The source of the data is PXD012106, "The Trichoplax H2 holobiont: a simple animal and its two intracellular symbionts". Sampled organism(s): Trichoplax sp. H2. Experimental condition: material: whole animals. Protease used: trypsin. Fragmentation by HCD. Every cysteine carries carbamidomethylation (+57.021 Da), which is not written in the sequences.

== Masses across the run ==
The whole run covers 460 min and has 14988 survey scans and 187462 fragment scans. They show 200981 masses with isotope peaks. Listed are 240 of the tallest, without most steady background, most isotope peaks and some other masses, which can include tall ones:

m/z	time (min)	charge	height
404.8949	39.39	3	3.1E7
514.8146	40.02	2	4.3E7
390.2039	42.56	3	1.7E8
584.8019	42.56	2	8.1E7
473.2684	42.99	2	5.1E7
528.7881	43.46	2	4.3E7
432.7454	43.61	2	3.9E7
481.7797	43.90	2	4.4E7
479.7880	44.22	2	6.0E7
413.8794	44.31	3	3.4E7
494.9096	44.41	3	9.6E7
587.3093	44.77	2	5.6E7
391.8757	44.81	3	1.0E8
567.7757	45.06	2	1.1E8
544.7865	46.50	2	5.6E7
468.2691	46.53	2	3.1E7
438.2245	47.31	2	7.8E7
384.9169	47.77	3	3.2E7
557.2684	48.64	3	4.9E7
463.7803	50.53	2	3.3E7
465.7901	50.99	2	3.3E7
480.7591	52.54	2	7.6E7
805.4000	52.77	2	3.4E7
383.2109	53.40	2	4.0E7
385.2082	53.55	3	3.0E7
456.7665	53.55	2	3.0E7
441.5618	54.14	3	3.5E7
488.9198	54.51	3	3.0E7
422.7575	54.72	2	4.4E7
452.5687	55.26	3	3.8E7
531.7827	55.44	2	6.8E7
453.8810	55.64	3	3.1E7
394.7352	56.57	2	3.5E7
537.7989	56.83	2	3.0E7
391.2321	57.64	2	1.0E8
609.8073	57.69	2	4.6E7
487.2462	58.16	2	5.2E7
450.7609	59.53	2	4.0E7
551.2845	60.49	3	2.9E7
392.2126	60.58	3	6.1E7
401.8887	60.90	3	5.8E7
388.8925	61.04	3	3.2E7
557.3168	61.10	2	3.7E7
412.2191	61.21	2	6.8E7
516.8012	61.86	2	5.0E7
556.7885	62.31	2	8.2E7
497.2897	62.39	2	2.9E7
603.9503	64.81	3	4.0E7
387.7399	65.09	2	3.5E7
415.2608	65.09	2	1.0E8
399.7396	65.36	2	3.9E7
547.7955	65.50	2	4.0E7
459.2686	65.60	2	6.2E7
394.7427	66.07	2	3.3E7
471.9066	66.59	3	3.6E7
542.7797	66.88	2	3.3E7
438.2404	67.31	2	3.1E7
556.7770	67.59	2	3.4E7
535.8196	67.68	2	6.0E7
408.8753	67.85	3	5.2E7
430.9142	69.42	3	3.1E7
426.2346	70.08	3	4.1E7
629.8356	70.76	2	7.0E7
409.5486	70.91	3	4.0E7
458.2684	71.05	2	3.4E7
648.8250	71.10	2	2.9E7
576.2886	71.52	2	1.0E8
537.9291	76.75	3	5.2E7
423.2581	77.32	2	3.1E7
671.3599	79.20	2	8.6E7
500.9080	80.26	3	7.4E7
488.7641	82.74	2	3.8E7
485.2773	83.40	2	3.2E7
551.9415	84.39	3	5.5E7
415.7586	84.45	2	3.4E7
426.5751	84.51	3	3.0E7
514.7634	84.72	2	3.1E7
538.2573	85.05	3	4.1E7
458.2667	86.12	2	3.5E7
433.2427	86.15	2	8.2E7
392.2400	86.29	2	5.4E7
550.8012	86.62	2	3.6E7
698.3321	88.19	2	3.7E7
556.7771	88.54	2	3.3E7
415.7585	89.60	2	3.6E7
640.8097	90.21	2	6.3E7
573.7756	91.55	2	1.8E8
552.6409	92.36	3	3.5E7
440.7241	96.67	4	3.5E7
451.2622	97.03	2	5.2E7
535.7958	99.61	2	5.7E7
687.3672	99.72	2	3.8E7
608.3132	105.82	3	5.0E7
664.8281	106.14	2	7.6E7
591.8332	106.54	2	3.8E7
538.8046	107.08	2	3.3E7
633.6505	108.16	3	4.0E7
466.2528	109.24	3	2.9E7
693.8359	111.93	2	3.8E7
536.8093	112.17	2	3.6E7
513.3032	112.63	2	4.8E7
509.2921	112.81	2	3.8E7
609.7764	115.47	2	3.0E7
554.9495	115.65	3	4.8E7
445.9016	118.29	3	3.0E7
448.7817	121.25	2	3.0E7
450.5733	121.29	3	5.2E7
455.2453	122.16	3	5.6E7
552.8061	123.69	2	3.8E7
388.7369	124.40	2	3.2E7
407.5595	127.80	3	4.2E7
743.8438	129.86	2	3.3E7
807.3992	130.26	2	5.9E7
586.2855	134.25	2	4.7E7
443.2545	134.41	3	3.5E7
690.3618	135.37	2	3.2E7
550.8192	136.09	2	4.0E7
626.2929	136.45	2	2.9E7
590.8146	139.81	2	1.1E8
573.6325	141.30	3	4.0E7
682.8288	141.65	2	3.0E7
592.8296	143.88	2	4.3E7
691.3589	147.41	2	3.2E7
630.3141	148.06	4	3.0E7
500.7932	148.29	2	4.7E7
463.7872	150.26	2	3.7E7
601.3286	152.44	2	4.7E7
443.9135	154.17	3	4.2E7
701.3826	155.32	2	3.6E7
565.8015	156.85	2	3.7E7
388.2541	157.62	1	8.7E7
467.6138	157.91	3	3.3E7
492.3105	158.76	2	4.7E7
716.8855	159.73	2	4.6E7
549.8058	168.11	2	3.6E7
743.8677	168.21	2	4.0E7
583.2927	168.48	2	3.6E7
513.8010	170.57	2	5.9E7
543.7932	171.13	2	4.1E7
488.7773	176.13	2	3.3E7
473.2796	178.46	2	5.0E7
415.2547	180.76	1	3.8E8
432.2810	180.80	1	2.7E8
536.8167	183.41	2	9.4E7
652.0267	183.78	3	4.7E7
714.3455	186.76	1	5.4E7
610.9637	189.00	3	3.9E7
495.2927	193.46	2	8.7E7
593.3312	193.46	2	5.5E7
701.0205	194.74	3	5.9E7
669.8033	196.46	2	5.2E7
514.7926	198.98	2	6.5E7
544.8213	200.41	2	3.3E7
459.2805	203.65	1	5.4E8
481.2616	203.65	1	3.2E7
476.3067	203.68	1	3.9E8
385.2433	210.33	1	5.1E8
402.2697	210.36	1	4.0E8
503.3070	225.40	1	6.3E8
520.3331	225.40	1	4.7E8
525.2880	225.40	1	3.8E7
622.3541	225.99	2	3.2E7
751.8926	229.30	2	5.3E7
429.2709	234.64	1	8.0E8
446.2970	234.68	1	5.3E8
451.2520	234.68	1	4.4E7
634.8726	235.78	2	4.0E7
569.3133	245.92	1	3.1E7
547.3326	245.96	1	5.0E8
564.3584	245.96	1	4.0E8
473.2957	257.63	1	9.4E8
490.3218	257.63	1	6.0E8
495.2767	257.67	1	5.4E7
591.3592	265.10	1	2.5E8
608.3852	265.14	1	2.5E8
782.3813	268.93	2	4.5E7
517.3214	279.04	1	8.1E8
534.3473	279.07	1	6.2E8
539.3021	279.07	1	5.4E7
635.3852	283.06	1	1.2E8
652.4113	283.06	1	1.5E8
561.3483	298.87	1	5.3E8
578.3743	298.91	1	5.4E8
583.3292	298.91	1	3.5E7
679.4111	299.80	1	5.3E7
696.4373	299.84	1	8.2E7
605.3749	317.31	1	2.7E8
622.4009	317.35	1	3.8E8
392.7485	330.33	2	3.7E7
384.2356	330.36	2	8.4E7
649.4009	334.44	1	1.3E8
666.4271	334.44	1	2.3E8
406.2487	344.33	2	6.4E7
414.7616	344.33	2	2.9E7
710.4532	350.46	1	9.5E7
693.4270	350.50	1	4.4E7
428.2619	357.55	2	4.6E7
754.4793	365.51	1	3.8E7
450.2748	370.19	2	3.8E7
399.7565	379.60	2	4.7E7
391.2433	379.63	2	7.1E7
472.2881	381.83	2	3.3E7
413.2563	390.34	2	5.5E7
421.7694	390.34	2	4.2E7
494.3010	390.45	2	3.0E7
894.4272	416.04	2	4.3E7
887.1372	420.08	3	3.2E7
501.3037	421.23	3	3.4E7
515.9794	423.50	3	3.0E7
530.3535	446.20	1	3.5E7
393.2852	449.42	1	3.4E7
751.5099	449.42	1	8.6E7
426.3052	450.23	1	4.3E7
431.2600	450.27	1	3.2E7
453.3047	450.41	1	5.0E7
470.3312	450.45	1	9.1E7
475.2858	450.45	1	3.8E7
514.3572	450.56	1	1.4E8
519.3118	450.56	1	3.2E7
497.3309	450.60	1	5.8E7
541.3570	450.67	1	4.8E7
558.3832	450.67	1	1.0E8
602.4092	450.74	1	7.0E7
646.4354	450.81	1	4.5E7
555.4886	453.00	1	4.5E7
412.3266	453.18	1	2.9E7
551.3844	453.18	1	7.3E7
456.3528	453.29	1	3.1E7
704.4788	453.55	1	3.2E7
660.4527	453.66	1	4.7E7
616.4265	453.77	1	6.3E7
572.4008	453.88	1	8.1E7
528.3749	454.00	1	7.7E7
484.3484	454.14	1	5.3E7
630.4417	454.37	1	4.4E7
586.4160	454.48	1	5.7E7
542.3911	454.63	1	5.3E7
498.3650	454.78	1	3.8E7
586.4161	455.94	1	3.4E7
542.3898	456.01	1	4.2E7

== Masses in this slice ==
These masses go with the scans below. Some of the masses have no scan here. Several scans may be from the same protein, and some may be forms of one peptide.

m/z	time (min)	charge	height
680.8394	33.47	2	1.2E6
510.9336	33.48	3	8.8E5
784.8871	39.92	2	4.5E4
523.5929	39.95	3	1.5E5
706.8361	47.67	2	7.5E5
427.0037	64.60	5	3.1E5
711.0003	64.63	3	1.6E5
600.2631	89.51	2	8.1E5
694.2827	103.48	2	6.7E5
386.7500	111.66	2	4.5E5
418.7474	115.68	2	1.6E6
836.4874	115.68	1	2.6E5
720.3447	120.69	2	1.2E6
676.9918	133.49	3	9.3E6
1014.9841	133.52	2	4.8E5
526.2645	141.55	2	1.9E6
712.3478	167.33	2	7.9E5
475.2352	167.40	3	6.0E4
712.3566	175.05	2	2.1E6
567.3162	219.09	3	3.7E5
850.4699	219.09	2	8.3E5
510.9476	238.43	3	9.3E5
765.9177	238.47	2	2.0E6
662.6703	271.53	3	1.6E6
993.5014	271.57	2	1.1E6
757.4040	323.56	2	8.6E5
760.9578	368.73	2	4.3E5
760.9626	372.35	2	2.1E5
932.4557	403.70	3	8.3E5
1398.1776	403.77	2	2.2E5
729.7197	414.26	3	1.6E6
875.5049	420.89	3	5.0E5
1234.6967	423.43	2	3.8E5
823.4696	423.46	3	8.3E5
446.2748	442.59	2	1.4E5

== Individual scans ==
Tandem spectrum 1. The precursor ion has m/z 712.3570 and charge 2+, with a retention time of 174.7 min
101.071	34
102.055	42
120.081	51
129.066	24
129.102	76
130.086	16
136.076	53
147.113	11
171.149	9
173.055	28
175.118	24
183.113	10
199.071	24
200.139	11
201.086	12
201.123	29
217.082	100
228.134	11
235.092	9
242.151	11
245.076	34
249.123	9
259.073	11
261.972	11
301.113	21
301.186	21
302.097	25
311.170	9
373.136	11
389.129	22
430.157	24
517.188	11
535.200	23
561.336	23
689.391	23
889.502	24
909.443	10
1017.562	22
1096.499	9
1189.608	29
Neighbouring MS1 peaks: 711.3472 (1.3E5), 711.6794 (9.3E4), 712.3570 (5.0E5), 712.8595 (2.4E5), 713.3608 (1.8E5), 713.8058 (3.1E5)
Interpretation: KATFLQSLGAGDES
ID confidence: 75%
Annotated peaks:
Q immonium	101.07
E immonium	102.06
F immonium	120.08
b2-17	183.11
b2	200.14
y2-18	217.08
y2	235.09
GAGD internal	301.11
b3	301.19
GDE internal	302.10
AGDE internal	373.14
y4-18	389.13
y6-18	517.19
y6	535.20
b5	561.34
b6	689.39
b8	889.50
b10	1017.56
b12	1189.61

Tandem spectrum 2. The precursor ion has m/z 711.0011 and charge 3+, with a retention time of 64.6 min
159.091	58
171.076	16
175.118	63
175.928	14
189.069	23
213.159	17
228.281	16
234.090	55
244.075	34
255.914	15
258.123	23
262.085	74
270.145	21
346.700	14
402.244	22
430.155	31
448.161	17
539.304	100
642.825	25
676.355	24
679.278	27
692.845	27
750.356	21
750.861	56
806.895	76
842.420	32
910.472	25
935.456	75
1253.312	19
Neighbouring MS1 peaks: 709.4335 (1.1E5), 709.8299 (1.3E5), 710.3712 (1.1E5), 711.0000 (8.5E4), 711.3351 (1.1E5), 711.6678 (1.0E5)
Interpretation: CTWALDTTANSPHHHQVR
ID confidence: 99%
Source protein: Cystathionine beta-synthase (TRIADDRAFT_30632, B3S7J1, Trichoplax adhaerens)
Annotated peaks:
W immonium	159.09
y1	175.12
a2	234.09
b2-18	244.08
WA internal	258.12
b2	262.09
y3	402.24
b3-18	430.16
b3	448.16
y4	539.30
y5	676.36
y12^2+	692.85
y13^2+	750.36
y14^2+	806.90
y15^2+	842.42
y7	910.47
y16^2+	935.46

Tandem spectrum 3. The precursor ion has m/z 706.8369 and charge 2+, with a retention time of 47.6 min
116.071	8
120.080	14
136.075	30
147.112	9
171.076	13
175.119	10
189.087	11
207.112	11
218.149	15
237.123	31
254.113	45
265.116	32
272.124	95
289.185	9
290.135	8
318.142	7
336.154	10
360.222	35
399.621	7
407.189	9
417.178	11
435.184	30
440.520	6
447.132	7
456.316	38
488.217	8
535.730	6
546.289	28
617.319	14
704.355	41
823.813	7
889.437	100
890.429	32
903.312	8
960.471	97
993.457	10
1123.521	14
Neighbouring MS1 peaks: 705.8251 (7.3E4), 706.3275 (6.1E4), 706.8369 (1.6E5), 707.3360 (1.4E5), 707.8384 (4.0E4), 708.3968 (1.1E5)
Interpretation: STTYAGQSAGEAAAK
ID confidence: 99%
Source protein: Ribosomal protein S11 (TRIADDRAFT_54565, B3RSE2, Trichoplax adhaerens)
Annotated peaks:
Y immonium	136.08
y1	147.11
b2-18	171.08
b2	189.09
y2	218.15
TY-28 internal	237.12
TY internal	265.12
b3-18	272.12
y3	289.19
b3	290.14
TYA-18 internal	318.14
TYA internal	336.15
y4	360.22
b4-18	435.18
y6	546.29
y7	617.32
y8	704.36
y10	889.44
y11	960.47
y12	1123.52

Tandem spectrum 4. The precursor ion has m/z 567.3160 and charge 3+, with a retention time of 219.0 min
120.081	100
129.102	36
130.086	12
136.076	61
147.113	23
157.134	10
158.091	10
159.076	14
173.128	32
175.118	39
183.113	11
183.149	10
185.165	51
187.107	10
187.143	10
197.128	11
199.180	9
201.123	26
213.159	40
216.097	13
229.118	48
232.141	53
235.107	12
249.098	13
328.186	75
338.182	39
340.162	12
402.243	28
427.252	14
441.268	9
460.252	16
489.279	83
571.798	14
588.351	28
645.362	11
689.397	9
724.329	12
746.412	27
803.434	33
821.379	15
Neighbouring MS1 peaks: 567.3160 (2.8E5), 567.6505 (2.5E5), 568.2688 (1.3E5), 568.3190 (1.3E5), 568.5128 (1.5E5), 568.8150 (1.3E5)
Interpretation: IDVLVAGAGTGGTVSGIGR
ID confidence: 99%
Source protein: Cystathionine beta-synthase (TRIADDRAFT_30632, B3S7J1, Trichoplax adhaerens)
Annotated peaks:
y1-17	158.09
GT internal	159.08
y1	175.12
VL-28 internal	185.17
VS internal	187.11
a2	201.12
VL internal	213.16
GTG internal	216.10
b2	229.12
y2	232.14
b3	328.19
y4	402.24
DVLV internal	427.25
b4	441.27
y5	489.28
y14-18^2+	571.80
y6	588.35
y7	689.40
y8	746.41
y9	803.43

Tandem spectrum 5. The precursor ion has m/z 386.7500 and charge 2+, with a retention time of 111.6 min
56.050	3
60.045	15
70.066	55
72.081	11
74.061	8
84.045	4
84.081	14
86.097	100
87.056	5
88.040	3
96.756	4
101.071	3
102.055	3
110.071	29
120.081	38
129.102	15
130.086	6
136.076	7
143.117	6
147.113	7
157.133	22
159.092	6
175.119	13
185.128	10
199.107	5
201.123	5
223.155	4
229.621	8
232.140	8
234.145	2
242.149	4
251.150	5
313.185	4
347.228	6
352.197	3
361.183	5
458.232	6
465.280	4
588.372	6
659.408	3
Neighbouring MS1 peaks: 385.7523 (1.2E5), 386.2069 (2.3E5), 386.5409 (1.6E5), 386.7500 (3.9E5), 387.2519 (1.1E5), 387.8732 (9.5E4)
Interpretation: LALQLSK
ID confidence: 98%
Source protein: Uncharacterized protein (TRIADDRAFT_55111, B3RU03, Trichoplax adhaerens)
Annotated peaks:
S immonium	60.05
Q-17 immonium	84.05
K-17 immonium	84.08
L/I immonium	86.10
Q immonium	101.07
y1-18	129.10
y1-17	130.09
y1	147.11
a2	157.13
b2	185.13
y2	234.15
ALQ internal	313.19
y3	347.23
y5	588.37
y6	659.41

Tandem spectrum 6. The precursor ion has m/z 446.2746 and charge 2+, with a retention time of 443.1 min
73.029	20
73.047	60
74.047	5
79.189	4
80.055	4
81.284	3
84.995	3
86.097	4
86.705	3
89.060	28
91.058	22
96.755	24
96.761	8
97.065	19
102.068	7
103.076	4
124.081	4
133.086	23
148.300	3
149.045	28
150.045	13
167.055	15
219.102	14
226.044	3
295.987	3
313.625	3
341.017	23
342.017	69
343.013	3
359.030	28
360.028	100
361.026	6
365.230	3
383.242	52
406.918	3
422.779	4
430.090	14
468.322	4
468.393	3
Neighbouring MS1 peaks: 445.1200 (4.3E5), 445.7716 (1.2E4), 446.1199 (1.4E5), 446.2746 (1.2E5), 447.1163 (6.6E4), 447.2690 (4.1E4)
Interpretation: not identified

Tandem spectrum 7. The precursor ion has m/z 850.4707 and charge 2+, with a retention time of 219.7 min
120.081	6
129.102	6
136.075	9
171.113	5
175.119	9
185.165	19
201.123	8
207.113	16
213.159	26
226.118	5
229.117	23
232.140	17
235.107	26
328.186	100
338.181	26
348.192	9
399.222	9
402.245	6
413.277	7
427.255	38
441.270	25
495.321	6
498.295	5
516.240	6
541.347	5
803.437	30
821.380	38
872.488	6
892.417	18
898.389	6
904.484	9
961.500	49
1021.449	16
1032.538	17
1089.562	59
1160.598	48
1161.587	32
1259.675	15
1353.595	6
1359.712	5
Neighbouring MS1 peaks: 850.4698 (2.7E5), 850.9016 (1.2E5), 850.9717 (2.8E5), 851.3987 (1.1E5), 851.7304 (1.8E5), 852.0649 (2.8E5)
Same neutral mass as scan 4, at another charge. Recurring here: that scan's b2, b3, b4, y1, y2, y4 and y9.
Interpretation: IDVLVAGAGTGGTVSGIGR
ID confidence: 99%
Source protein: Cystathionine beta-synthase (TRIADDRAFT_30632, B3S7J1, Trichoplax adhaerens)
Annotated peaks:
VA internal	171.11
y1	175.12
VL-28 internal	185.17
a2	201.12
VL internal	213.16
b2	229.12
y2	232.14
b3	328.19
y4	402.25
a4	413.28
DVLV internal	427.26
b4	441.27
y9	803.44
y10	904.48
y11	961.50
y12	1032.54
y13	1089.56
y14	1160.60
y15	1259.68

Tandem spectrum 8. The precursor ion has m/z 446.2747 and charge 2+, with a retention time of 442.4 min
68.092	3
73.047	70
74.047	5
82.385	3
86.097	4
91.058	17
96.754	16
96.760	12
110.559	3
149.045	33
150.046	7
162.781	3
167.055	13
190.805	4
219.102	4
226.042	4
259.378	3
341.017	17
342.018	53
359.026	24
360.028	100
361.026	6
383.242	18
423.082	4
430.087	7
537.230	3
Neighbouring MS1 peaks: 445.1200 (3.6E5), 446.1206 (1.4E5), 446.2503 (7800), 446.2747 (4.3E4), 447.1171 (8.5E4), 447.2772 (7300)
Interpretation: unknown

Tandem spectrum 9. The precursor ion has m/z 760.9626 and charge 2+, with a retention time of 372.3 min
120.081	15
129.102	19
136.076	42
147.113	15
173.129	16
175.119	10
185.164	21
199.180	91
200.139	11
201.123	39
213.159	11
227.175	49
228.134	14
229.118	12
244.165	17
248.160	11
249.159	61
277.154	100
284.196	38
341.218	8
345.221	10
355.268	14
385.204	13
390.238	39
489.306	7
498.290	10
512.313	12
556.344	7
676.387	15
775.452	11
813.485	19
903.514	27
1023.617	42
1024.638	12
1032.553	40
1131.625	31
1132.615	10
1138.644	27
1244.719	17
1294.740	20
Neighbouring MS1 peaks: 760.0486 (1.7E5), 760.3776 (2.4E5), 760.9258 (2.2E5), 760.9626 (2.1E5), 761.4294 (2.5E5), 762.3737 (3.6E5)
Interpretation: IIGVDPLGSILAQPK
ID confidence: 90%
Source protein: Cystathionine beta-synthase (TRIADDRAFT_30632, B3S7J1, Trichoplax adhaerens)
Annotated peaks:
y1-18	129.10
y1	147.11
a2	199.18
b2	227.18
y2	244.17
b3	284.20
IGVD internal	385.20
b5	498.29
y10^2+	512.31
y5	556.34
y8	813.49
y10	1023.62
y11	1138.64
y13	1294.74
Probable second peptide in the scan: IYLVEGAVSDLITK (2+, m/z 760.93): y2 248.16, b2 277.15, b3 390.24, b4 489.31, y6 676.39, y7 775.45, y9 903.51, y10 1032.55, y11 1131.63

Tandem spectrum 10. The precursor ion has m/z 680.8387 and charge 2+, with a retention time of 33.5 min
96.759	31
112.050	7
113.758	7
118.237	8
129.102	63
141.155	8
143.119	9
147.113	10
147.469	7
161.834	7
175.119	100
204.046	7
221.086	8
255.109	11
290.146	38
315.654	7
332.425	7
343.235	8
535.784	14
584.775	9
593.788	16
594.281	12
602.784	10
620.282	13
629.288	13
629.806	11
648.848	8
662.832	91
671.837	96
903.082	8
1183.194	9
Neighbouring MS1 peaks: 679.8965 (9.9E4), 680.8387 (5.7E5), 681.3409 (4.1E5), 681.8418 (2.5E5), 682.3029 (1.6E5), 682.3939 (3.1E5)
Interpretation: none found

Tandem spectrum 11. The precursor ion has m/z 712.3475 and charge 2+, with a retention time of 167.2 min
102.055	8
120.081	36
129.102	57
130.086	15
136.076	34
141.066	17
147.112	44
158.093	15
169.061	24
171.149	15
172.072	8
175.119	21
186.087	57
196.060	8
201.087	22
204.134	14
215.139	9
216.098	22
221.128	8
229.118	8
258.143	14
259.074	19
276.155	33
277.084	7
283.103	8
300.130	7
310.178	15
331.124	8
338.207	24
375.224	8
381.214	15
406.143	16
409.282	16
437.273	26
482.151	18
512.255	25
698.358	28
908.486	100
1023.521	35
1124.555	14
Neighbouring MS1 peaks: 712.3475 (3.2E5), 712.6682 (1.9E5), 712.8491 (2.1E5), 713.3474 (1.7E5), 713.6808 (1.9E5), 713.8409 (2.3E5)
Interpretation: ANNTDPISVMAYK
ID confidence: 99%
Source protein: Cystathionine beta-synthase (TRIADDRAFT_30632, B3S7J1, Trichoplax adhaerens)
Annotated peaks:
y1-18	129.10
y1-17	130.09
Y immonium	136.08
y1	147.11
a2	158.09
b2-17	169.06
b2	186.09
NT internal	216.10
b3-17	283.10
b3	300.13
y2	310.18
NTD internal	331.12
y3	381.21
y4	512.26
y6	698.36
y8	908.49
y9	1023.52
y10	1124.56

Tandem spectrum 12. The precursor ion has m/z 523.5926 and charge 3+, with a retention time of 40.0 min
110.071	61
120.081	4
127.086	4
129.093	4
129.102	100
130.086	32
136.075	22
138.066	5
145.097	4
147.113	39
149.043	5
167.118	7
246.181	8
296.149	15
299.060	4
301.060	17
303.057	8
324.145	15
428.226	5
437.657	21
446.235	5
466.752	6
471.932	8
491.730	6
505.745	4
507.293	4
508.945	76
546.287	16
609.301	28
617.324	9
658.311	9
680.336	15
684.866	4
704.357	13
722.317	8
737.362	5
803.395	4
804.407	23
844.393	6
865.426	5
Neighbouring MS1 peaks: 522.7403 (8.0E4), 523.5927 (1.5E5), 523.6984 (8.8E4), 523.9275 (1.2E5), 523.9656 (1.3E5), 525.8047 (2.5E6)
Relative to scan 3, the neutral mass is about 156.10 Da heavier. Recurring here: that scan's y1, y6, y7 and y8. Shifted by that mass: scan 3's b3 to 446.24 (b4 here).
Interpretation: RSTTYAGQSAGEAAAK
ID confidence: 99%
Source protein: Ribosomal protein S11 (TRIADDRAFT_54565, B3RSE2, Trichoplax adhaerens)
Annotated peaks:
y1-18	129.10
y1-17	130.09
Y immonium	136.08
y3^2+	145.10
y1	147.11
b5-18^2+	296.15
b4-18	428.23
b4	446.24
y6	546.29
b5	609.30
y7	617.32
b6	680.34
y8	704.36
b7	737.36

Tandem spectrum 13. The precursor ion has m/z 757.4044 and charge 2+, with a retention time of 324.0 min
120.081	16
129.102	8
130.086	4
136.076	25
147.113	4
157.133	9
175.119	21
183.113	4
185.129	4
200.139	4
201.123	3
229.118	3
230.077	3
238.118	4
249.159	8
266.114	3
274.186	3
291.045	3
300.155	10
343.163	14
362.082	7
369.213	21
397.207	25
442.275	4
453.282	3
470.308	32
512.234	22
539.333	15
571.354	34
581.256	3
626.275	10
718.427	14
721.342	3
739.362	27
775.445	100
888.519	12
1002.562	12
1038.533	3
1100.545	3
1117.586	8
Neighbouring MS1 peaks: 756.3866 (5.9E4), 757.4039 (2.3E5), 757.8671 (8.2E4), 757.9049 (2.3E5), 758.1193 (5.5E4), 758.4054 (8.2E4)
Interpretation: (pyro)-QTALDNIGFTPVVR
ID confidence: 99%
Source protein: Cystathionine beta-synthase (TRIADDRAFT_30632, B3S7J1, Trichoplax adhaerens)
Annotated peaks:
F immonium	120.08
AL-28 internal	157.13
y1	175.12
AL internal	185.13
LD-28 internal	201.12
LD internal	229.12
DN internal	230.08
b3-18	266.11
y2	274.19
ALD internal	300.16
LDN internal	343.16
a4	369.21
b4	397.21
y4-17	453.28
y4	470.31
b5	512.23
y5	571.35
b6	626.28
y6	718.43
b7-18	721.34
b7	739.36
y7	775.45
y8	888.52
y9	1002.56
y10	1117.59

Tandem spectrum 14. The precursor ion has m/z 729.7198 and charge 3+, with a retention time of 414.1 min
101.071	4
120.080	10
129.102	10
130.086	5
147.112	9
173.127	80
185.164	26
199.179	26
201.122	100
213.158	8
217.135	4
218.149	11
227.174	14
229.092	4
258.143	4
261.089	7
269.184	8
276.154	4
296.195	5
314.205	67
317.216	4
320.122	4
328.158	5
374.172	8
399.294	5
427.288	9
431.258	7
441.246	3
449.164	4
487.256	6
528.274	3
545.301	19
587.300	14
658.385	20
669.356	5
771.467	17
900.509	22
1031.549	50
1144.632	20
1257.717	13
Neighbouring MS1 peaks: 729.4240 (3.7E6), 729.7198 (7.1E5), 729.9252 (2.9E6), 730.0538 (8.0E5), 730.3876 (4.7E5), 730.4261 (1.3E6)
Interpretation: VIDGFEILDDLEKIPVDEK
ID confidence: 60%
Source protein: Peptidyl-prolyl cis-trans isomerase (TRIADDRAFT_21639, B3RNG3, Trichoplax adhaerens), if the peptide is right
Annotated peaks:
F immonium	120.08
y1-18	129.10
y1-17	130.09
y1	147.11
a2	185.16
b2	213.16
y2-18	258.14
y2	276.15
y5	587.30

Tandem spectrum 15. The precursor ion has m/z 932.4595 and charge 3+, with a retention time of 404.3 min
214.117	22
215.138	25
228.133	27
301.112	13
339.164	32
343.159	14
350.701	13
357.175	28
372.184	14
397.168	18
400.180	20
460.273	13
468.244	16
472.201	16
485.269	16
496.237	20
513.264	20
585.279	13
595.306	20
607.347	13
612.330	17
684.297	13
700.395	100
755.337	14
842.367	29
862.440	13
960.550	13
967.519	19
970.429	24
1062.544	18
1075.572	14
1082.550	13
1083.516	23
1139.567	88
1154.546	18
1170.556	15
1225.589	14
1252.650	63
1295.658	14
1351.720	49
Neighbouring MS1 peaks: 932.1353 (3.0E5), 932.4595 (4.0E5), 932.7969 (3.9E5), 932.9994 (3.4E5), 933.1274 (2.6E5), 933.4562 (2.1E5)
Interpretation: ELNVDSSGYHVEGIGYDFIPTVIDR
ID confidence: 90%
Source protein: Cystathionine beta-synthase (TRIADDRAFT_30632, B3S7J1, Trichoplax adhaerens)
Annotated peaks:
a2	215.14
b3-18	339.16
y6^2+	350.70
b3	357.18
y4-17	485.27
y6	700.40
y8	960.55
y9	1075.57
y21^2+	1170.56
y11	1295.66
Probable second peptide in the scan: LNEGVVIGDGGFVFALEK (2+, m/z 932.50): b2 228.13, y4 460.27, b5 513.26, b6 612.33, y9 967.52, y10 1082.55, y11 1139.57, y12 1252.65, y13 1351.72

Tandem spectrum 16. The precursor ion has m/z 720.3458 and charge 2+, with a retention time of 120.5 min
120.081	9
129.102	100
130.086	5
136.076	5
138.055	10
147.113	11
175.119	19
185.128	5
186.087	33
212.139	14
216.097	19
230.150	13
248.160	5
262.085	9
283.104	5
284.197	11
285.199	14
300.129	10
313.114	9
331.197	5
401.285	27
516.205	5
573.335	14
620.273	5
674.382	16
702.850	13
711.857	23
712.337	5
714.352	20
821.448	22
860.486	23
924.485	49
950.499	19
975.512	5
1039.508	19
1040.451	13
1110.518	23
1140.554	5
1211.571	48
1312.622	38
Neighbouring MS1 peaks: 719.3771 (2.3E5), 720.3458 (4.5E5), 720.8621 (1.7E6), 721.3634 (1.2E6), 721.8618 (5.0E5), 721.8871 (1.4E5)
Against scan 11, this peptide measures about 16.00 Da heavier. Shared peaks include that scan's b2, b3 and y1. Shifted by that mass: that scan's y6 to 714.35, y8 to 924.49, y9 to 1039.51, y10 to 1140.55.
Interpretation: ANNTDPISVM(ox)AYK
ID confidence: 99%
Source protein: Cystathionine beta-synthase (TRIADDRAFT_30632, B3S7J1, Trichoplax adhaerens)
Annotated peaks:
y1-18	129.10
y1-17	130.09
Y immonium	136.08
y1	147.11
b2	186.09
b3-17	283.10
b3	300.13
b5	516.21
y6	714.35
y8-64	860.49
y8	924.49
y9-64	975.51
y9	1039.51
y10	1140.55
Probable second peptide in the scan: KTTCEFTGDILR (2+, m/z 720.86): y1 175.12, b2 230.15, b3 331.20, y3 401.29, y5 573.34, b5 620.27, y6 674.38, y7 821.45, y8 950.50, y9 1110.52, y10 1211.57, y11 1312.62

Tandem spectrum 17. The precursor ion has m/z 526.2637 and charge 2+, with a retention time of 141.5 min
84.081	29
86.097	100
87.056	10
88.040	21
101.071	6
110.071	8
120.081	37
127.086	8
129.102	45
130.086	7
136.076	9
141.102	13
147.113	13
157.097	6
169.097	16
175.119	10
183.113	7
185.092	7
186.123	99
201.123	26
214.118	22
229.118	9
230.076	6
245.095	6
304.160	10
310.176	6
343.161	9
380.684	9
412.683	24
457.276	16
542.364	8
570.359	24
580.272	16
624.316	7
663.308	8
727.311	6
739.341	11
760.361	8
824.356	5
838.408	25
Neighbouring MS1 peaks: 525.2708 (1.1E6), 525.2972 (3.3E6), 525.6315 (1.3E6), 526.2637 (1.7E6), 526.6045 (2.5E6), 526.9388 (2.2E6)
Interpretation: NVVDQWYK
ID confidence: 99%
Source protein: Cystathionine beta-synthase (TRIADDRAFT_30632, B3S7J1, Trichoplax adhaerens)
Annotated peaks:
K-17 immonium	84.08
a1	87.06
D immonium	88.04
Q immonium	101.07
y1-18	129.10
y1-17	130.09
Y immonium	136.08
y1	147.11
a2	186.12
b2	214.12
y2	310.18
VDQ internal	343.16
y4	624.32
y5	739.34
y6	838.41
Probable second peptide in the scan: KGTGIIPSPM(ox)FEER (3+, m/z 526.60): y1 175.12, y2 304.16, b5 457.28, b6 570.36, y4 580.27, y5 727.31, y6 824.36

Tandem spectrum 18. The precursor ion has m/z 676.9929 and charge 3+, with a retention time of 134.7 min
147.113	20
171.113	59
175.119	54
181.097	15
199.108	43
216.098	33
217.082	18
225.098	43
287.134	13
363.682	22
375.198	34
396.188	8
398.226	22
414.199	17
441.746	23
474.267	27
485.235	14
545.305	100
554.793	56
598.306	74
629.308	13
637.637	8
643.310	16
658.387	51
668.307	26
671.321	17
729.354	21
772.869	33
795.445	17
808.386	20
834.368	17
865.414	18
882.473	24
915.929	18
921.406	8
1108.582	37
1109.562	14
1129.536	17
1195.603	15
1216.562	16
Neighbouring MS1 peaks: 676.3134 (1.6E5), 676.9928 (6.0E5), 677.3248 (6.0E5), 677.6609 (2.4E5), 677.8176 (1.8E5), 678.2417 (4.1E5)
Interpretation: TPTNASFDSPESHIAVAER
ID confidence: 99%
Source protein: Cystathionine beta-synthase (TRIADDRAFT_30632, B3S7J1, Trichoplax adhaerens)
Annotated peaks:
a2	171.11
y1	175.12
b2-18	181.10
b2	199.11
TN internal	216.10
ES internal	217.08
SH internal	225.10
y2-17	287.13
y3	375.20
b4-18	396.19
y7^2+	398.23
b4	414.20
y8^2+	441.75
y4	474.27
b5	485.24
y5	545.31
y10^2+	554.79
y11^2+	598.31
y18^3+	643.31
y6	658.39
parent-17^3+	671.32
y13^2+	729.35
y14^2+	772.87
y7	795.45
y15^2+	808.39
b8	834.37
y16^2+	865.41
y8	882.47
y17^2+	915.93
b9	921.41
y10	1108.58
y11	1195.60

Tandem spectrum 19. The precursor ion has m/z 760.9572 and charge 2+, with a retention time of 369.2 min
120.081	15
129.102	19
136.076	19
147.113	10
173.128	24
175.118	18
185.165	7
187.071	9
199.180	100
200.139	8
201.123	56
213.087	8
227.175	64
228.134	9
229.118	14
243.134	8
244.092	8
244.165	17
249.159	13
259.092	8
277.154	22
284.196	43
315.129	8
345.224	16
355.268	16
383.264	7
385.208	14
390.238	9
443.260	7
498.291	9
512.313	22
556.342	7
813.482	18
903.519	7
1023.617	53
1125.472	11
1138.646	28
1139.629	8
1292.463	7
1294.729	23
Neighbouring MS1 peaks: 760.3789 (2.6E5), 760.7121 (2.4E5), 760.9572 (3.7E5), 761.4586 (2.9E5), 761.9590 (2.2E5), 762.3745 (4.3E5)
The same precursor as scan 9, but 3 min earlier. The peaks in common include scan 9's y1, y2, y5, y8, y10, y10^2+, y11 and y13.
Interpretation: IIGVDPLGSILAQPK
ID confidence: 99%
Source protein: Cystathionine beta-synthase (TRIADDRAFT_30632, B3S7J1, Trichoplax adhaerens)
Annotated peaks:
y1-18	129.10
y1	147.11
SI-28 internal	173.13
a2	199.18
SI internal	201.12
DP internal	213.09
b2	227.18
y2	244.17
b3	284.20
a4	355.27
b4	383.26
IGVD internal	385.21
y4	443.26
b5	498.29
y10^2+	512.31
y5	556.34
y8	813.48
y10	1023.62
y11	1138.65
y13	1294.73

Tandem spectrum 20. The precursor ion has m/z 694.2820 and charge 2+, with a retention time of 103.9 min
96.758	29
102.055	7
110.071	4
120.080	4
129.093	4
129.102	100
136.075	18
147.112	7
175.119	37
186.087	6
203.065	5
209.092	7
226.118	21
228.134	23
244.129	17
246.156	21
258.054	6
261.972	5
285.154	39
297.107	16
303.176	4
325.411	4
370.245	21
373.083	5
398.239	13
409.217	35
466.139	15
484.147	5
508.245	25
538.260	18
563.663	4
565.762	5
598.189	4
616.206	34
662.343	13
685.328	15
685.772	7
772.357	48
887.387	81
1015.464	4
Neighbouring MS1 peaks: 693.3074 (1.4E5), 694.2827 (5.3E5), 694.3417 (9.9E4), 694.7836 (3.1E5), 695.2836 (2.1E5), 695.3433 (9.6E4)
Interpretation: CN(-nh3)DKDSFEYAR
ID confidence: 90%
Source protein: Cystathionine beta-synthase (TRIADDRAFT_30632, B3S7J1, Trichoplax adhaerens)
Annotated peaks:
E immonium	102.06
F immonium	120.08
Y immonium	136.08
y1	175.12
DS internal	203.07
DK internal	244.13
y2	246.16
b2	258.05
b3	373.08
y3	409.22
b4-17	484.15
y8^2+	508.25
y4	538.26
y9^2+	565.76
b5-18	598.19
b5	616.21
y5	685.33
parent-17^2+	685.77
y6	772.36
y7	887.39

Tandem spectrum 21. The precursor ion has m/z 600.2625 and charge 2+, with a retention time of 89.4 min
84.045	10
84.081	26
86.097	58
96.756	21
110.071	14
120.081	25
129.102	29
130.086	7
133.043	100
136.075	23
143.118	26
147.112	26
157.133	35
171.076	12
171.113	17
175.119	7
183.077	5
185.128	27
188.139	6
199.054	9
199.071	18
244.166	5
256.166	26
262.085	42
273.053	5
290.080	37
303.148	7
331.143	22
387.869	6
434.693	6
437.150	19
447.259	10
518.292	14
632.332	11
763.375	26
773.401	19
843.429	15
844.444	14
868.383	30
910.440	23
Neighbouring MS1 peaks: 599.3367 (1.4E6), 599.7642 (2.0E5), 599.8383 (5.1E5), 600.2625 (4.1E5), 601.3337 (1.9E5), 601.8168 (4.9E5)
Interpretation: CEFMNAGGSVK
ID confidence: 99%
Source protein: Cystathionine beta-synthase (TRIADDRAFT_30632, B3S7J1, Trichoplax adhaerens)
Annotated peaks:
E-18 immonium	84.05
K-17 immonium	84.08
F immonium	120.08
y1-18	129.10
y1-17	130.09
a1	133.04
y1	147.11
a2	262.09
b2	290.08
b3	437.15
y5	447.26
y6	518.29
y7	632.33
y8	763.38
y9	910.44

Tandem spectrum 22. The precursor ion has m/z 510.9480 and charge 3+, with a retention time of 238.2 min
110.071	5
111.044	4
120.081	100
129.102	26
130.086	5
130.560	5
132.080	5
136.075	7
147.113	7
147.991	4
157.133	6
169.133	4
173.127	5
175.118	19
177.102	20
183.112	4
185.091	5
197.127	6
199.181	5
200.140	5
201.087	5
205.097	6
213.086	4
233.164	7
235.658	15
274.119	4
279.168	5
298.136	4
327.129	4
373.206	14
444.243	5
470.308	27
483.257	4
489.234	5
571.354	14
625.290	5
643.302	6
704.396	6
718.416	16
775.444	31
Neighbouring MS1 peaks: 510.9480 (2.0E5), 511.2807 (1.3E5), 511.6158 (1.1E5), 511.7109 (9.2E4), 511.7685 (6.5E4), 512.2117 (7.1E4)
Compared with scan 13, the neutral mass is about 17.03 Da heavier. Recurring here: scan 13's y1, y4, y5, y6 and y7. Moved by the same mass: that scan's b6 to 643.30.
Interpretation: QTALDNIGFTPVVR
ID confidence: 90%
Source protein: Cystathionine beta-synthase (TRIADDRAFT_30632, B3S7J1, Trichoplax adhaerens)
Annotated peaks:
F immonium	120.08
PV-28 internal	169.13
y1	175.12
GF-28 internal	177.10
PV internal	197.13
GF internal	205.10
b2-17	213.09
y4^2+	235.66
y4	470.31
y5	571.35
b6-18	625.29
b6	643.30
y6	718.42
y7	775.44

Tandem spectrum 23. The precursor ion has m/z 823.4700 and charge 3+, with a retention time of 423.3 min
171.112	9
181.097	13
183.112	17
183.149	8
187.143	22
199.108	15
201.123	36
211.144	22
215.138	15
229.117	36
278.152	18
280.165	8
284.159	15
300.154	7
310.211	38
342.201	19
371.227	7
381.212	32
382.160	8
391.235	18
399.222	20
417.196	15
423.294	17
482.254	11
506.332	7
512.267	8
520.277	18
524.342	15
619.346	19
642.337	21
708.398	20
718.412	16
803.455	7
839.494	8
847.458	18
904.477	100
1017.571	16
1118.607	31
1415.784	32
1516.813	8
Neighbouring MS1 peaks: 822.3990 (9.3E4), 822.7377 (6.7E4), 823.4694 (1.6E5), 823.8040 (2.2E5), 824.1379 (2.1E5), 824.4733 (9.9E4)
Interpretation: LDISTPLVITPTVTIGEVVEIMK
ID confidence: 99%
Source protein: Cystathionine beta-synthase (TRIADDRAFT_30632, B3S7J1, Trichoplax adhaerens)
Annotated peaks:
IG internal	171.11
TP-18 internal	181.10
PL-28 internal	183.15
IT-28 internal	187.14
TP internal	199.11
a2	201.12
PL internal	211.14
IT internal	215.14
b2	229.12
y2	278.15
TPT internal	300.15
PLV internal	310.21
b3	342.20
VTIG internal	371.23
y3	391.24
ISTP internal	399.22
DIST internal	417.20
PLVI internal	423.29
b5-18	512.27
y4	520.28
PLVIT internal	524.34
y5	619.35
y13^2+	708.40
y6	718.41
b8	839.49
y7	847.46
y8	904.48
y9	1017.57
y10	1118.61
y13	1415.78
y14	1516.81

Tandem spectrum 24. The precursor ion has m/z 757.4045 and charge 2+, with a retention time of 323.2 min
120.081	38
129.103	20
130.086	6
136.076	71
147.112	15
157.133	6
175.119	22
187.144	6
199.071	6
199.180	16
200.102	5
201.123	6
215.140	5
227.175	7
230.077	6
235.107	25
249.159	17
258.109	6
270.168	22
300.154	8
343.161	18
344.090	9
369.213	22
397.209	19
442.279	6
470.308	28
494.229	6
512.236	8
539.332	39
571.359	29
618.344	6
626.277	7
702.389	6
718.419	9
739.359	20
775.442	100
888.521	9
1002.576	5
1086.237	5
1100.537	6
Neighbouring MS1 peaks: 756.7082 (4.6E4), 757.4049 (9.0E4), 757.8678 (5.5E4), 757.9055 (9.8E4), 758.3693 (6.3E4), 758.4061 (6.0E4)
Same precursor as scan 13. Shared peaks include that scan's b7, y1, y4, y5, y6, y7, y8 and y9.
Interpretation: (pyro)-QTALDNIGFTPVVR
ID confidence: 99%
Source protein: Cystathionine beta-synthase (TRIADDRAFT_30632, B3S7J1, Trichoplax adhaerens)
Annotated peaks:
F immonium	120.08
y1	175.12
DN internal	230.08
ALD internal	300.15
LDN internal	343.16
a4	369.21
b4	397.21
y4	470.31
b5-18	494.23
b5	512.24
y5	571.36
b6	626.28
y6	718.42
b7	739.36
y7	775.44
y8	888.52
y9	1002.58

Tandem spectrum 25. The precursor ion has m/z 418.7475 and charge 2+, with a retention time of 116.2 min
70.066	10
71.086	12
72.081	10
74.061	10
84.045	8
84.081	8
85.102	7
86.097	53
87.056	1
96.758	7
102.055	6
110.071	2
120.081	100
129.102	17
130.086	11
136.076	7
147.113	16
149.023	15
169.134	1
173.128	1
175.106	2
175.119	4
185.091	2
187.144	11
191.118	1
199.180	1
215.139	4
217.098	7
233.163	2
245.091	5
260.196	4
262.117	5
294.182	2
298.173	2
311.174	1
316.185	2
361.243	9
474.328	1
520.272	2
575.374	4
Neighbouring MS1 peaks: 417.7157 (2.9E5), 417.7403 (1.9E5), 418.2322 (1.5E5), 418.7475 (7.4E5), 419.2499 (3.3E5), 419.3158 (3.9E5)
Interpretation: FNTITLK
ID confidence: 85%
Source protein: Cystathionine beta-synthase (TRIADDRAFT_30632, B3S7J1, Trichoplax adhaerens)
Annotated peaks:
T immonium	74.06
K-17 immonium	84.08
L/I immonium	86.10
N immonium	87.06
F immonium	120.08
y1-18	129.10
y1-17	130.09
y1	147.11
TI-28 internal	187.14
TI internal	215.14
b2-17	245.09
y2	260.20
b2	262.12
TIT-18 internal	298.17
TIT internal	316.19
y3	361.24
y4	474.33
y5	575.37

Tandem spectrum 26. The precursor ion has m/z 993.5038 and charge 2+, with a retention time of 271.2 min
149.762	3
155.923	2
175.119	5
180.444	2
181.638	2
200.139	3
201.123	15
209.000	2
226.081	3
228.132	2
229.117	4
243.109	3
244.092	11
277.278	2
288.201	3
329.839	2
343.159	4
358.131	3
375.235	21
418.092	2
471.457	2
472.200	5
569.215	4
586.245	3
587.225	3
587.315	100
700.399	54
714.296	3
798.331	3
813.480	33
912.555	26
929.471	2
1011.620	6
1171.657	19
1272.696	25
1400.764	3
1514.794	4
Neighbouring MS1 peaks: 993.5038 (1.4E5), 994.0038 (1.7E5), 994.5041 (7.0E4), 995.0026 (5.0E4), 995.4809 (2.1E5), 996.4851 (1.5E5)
Interpretation: DLNENQTCVVILPDSIR
ID confidence: 99%
Source protein: Cystathionine beta-synthase (TRIADDRAFT_30632, B3S7J1, Trichoplax adhaerens)
Annotated peaks:
y1	175.12
LN-28 internal	200.14
a2	201.12
NE-18 internal	226.08
LN internal	228.13
b2	229.12
NQ internal	243.11
NE internal	244.09
y2	288.20
b3	343.16
y3	375.24
b4	472.20
b5-17	569.22
b5	586.25
y5	587.32
y6	700.40
b6	714.30
b7-17	798.33
y7	813.48
y8	912.56
y9	1011.62
y10	1171.66
y11	1272.70
y12	1400.76
y13	1514.79

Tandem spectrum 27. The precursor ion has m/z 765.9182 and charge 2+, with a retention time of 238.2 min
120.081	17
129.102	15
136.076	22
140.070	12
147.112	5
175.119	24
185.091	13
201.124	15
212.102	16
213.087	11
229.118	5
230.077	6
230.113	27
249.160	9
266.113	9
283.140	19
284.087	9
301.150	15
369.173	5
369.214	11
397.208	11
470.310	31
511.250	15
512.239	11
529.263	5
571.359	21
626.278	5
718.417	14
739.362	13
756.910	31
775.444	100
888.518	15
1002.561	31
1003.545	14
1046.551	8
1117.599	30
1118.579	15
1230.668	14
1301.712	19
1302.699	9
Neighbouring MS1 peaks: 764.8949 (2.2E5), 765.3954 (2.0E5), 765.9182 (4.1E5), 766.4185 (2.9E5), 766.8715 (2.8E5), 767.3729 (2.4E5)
Same neutral mass as scan 22, at another charge and at about the same time. Shared peaks include scan 22's y1, y4, y5, y6 and y7.
Interpretation: QTALDNIGFTPVVR
ID confidence: 99%
Source protein: Cystathionine beta-synthase (TRIADDRAFT_30632, B3S7J1, Trichoplax adhaerens)
Annotated peaks:
F immonium	120.08
y1	175.12
LD-28 internal	201.12
b2-18	212.10
b2-17	213.09
LD internal	229.12
DN internal	230.08
b2	230.11
b3-18	283.14
b3	301.15
b4-17	397.21
y4	470.31
b5-18	511.25
b5-17	512.24
b5	529.26
y5	571.36
b6-17	626.28
y6	718.42
b7-17	739.36
parent-18^2+	756.91
y7	775.44
y8	888.52
y9	1002.56
y10	1117.60
y11	1230.67
y12	1301.71

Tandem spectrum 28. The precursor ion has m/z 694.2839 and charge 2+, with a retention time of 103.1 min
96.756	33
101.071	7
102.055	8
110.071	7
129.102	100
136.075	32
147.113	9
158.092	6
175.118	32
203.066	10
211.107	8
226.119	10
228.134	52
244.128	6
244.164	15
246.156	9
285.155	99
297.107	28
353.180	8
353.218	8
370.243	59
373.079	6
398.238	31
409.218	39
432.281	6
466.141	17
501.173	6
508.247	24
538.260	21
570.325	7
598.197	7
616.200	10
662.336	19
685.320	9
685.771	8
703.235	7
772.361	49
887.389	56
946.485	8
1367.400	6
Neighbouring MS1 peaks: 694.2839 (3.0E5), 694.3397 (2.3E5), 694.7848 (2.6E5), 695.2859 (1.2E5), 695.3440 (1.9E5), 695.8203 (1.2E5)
The same precursor as scan 20. Recurring here: scan 20's y1, y2, y3, y4, y5, y6, y7 and y8^2+.
Interpretation: CN(-nh3)DKDSFEYAR
ID confidence: 75%
Source protein: Cystathionine beta-synthase (TRIADDRAFT_30632, B3S7J1, Trichoplax adhaerens), if the peptide is right
Annotated peaks:
E immonium	102.06
Y immonium	136.08
y1-17	158.09
y1	175.12
y2	246.16
b3	373.08
y3	409.22
b4	501.17
y8^2+	508.25
y4	538.26
b5-18	598.20
b5	616.20
y5	685.32
parent-17^2+	685.77
b6	703.24
y6	772.36
y7	887.39

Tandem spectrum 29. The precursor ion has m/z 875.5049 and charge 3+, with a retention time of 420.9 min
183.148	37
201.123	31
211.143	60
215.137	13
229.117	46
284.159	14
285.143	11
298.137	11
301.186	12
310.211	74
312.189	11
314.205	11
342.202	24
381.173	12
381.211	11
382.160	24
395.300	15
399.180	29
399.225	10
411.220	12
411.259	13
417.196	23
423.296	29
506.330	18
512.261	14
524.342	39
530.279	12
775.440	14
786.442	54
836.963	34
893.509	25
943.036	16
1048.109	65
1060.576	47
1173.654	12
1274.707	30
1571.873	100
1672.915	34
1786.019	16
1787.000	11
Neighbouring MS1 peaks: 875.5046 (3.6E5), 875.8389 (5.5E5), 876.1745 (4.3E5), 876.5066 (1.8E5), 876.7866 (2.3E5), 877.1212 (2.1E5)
Relative to scan 23, this peptide measures about 156.10 Da heavier. Shared peaks include that scan's b2 and b3. Shifted by that mass: scan 23's y5 to 775.44 (y6 here), y8 to 1060.58 (y9 here), y9 to 1173.65 (y10 here), y10 to 1274.71 (y11 here), y13 to 1571.87 (y14 here).
Interpretation: LDISTPLVITPTVTIGEVVEIMKR
ID confidence: 90%
Source protein: Cystathionine beta-synthase (TRIADDRAFT_30632, B3S7J1, Trichoplax adhaerens)
Annotated peaks:
PL-28 internal	183.15
a2	201.12
PL internal	211.14
IT internal	215.14
b2	229.12
PLV internal	310.21
TPL internal	312.19
a3	314.21
b3	342.20
b4-18	411.22
TPLV internal	411.26
DIST internal	417.20
PLVI internal	423.30
b5-18	512.26
PLVIT internal	524.34
b5	530.28
y6	775.44
y14^2+	786.44
y15^2+	836.96
y16^2+	893.51
y17^2+	943.04
y19^2+	1048.11
y9	1060.58
y10	1173.65
y11	1274.71
y14	1571.87
y15	1672.92
y16	1786.02

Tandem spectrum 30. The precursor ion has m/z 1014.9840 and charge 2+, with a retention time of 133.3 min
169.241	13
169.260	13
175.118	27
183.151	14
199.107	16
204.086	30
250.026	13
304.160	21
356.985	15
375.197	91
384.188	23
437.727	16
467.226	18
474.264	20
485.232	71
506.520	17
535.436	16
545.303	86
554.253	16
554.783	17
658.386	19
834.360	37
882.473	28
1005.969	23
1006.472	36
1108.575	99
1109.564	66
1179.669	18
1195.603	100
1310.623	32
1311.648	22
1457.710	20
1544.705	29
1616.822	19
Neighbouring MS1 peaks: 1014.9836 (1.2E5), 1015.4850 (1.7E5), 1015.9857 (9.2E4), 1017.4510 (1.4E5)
Same neutral mass as scan 18, at another charge. Recurring here: scan 18's y3, y4, y5, y6, y8, y10, y10^2+ and y11.
Interpretation: TPTNASFDSPESHIAVAER
ID confidence: 99%
Source protein: Cystathionine beta-synthase (TRIADDRAFT_30632, B3S7J1, Trichoplax adhaerens)
Annotated peaks:
y1	175.12
b2	199.11
y2	304.16
y3	375.20
PTNA internal	384.19
b5-18	467.23
y4	474.26
b5	485.23
y5	545.30
b6-18	554.25
y10^2+	554.78
y6	658.39
b8	834.36
y8	882.47
parent-18^2+	1005.97
parent-17^2+	1006.47
y10	1108.58
y11	1195.60
y12	1310.62
y13	1457.71

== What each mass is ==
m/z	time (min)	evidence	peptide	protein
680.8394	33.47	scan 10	unlabelled	-
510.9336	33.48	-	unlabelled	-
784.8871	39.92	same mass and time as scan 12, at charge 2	RSTTYAGQSAGEAAAK	Ribosomal protein S11 (B3RSE2)
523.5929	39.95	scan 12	RSTTYAGQSAGEAAAK	Ribosomal protein S11 (B3RSE2)
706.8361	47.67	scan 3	STTYAGQSAGEAAAK	Ribosomal protein S11 (B3RSE2)
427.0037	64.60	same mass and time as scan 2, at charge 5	CTWALDTTANSPHHHQVR	Cystathionine beta-synthase (B3S7J1)
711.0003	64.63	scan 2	CTWALDTTANSPHHHQVR	Cystathionine beta-synthase (B3S7J1)
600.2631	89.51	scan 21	CEFMNAGGSVK	Cystathionine beta-synthase (B3S7J1)
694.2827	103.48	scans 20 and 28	CN(-nh3)DKDSFEYAR	Cystathionine beta-synthase (B3S7J1)
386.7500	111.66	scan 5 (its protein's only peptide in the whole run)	LALQLSK	Uncharacterized protein (B3RU03) (rests on one peptide)
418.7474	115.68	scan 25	FNTITLK	Cystathionine beta-synthase (B3S7J1)
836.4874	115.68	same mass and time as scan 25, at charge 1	FNTITLK	Cystathionine beta-synthase (B3S7J1)
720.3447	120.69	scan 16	ANNTDPISVM(ox)AYK	Cystathionine beta-synthase (B3S7J1)
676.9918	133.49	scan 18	TPTNASFDSPESHIAVAER	Cystathionine beta-synthase (B3S7J1)
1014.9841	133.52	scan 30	TPTNASFDSPESHIAVAER	Cystathionine beta-synthase (B3S7J1)
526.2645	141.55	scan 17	NVVDQWYK	Cystathionine beta-synthase (B3S7J1)
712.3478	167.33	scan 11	ANNTDPISVMAYK	Cystathionine beta-synthase (B3S7J1)
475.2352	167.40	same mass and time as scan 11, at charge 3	ANNTDPISVMAYK	Cystathionine beta-synthase (B3S7J1)
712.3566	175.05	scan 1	KATFLQSLGAGDES (uncertain)	-
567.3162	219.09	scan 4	IDVLVAGAGTGGTVSGIGR	Cystathionine beta-synthase (B3S7J1)
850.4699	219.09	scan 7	IDVLVAGAGTGGTVSGIGR	Cystathionine beta-synthase (B3S7J1)
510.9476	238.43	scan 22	QTALDNIGFTPVVR	Cystathionine beta-synthase (B3S7J1)
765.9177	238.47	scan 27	QTALDNIGFTPVVR	Cystathionine beta-synthase (B3S7J1)
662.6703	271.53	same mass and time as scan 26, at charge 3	DLNENQTCVVILPDSIR	Cystathionine beta-synthase (B3S7J1)
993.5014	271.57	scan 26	DLNENQTCVVILPDSIR	Cystathionine beta-synthase (B3S7J1)
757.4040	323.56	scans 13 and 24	(pyro)-QTALDNIGFTPVVR	Cystathionine beta-synthase (B3S7J1)
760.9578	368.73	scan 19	IIGVDPLGSILAQPK	Cystathionine beta-synthase (B3S7J1)
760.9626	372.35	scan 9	IIGVDPLGSILAQPK	Cystathionine beta-synthase (B3S7J1)
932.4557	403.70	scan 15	ELNVDSSGYHVEGIGYDFIPTVIDR	Cystathionine beta-synthase (B3S7J1)
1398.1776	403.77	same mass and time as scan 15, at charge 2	ELNVDSSGYHVEGIGYDFIPTVIDR	Cystathionine beta-synthase (B3S7J1)
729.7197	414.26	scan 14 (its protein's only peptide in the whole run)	VIDGFEILDDLEKIPVDEK (uncertain)	Peptidyl-prolyl cis-trans isomerase (B3RNG3), if the peptide is right (rests on one peptide)
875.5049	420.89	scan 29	LDISTPLVITPTVTIGEVVEIMKR	Cystathionine beta-synthase (B3S7J1)
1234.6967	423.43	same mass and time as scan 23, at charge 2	LDISTPLVITPTVTIGEVVEIMK	Cystathionine beta-synthase (B3S7J1)
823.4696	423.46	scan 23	LDISTPLVITPTVTIGEVVEIMK	Cystathionine beta-synthase (B3S7J1)
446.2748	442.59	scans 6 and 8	unlabelled	-

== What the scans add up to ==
- Scans 2, 4, 7, 9, 11, 13, 15, 16, 17, 18, 19, 20, 21, 22, 23, 24, 25, 26, 27, 29 and 30: 14 peptides of Cystathionine beta-synthase (TRIADDRAFT_30632, B3S7J1, Trichoplax adhaerens). These scans cover residues 22-39, 47-60, 78-88, 160-178, 217-235, 246-304, 331-347, 386-409, 442-454 and 456-462 of its 522 residues. Scan 28 may belong here too.
- Scans 3 and 12: 2 peptides of Ribosomal protein S11 (TRIADDRAFT_54565, B3RSE2, Trichoplax adhaerens). These scans cover residues 98-113 of its 138 residues.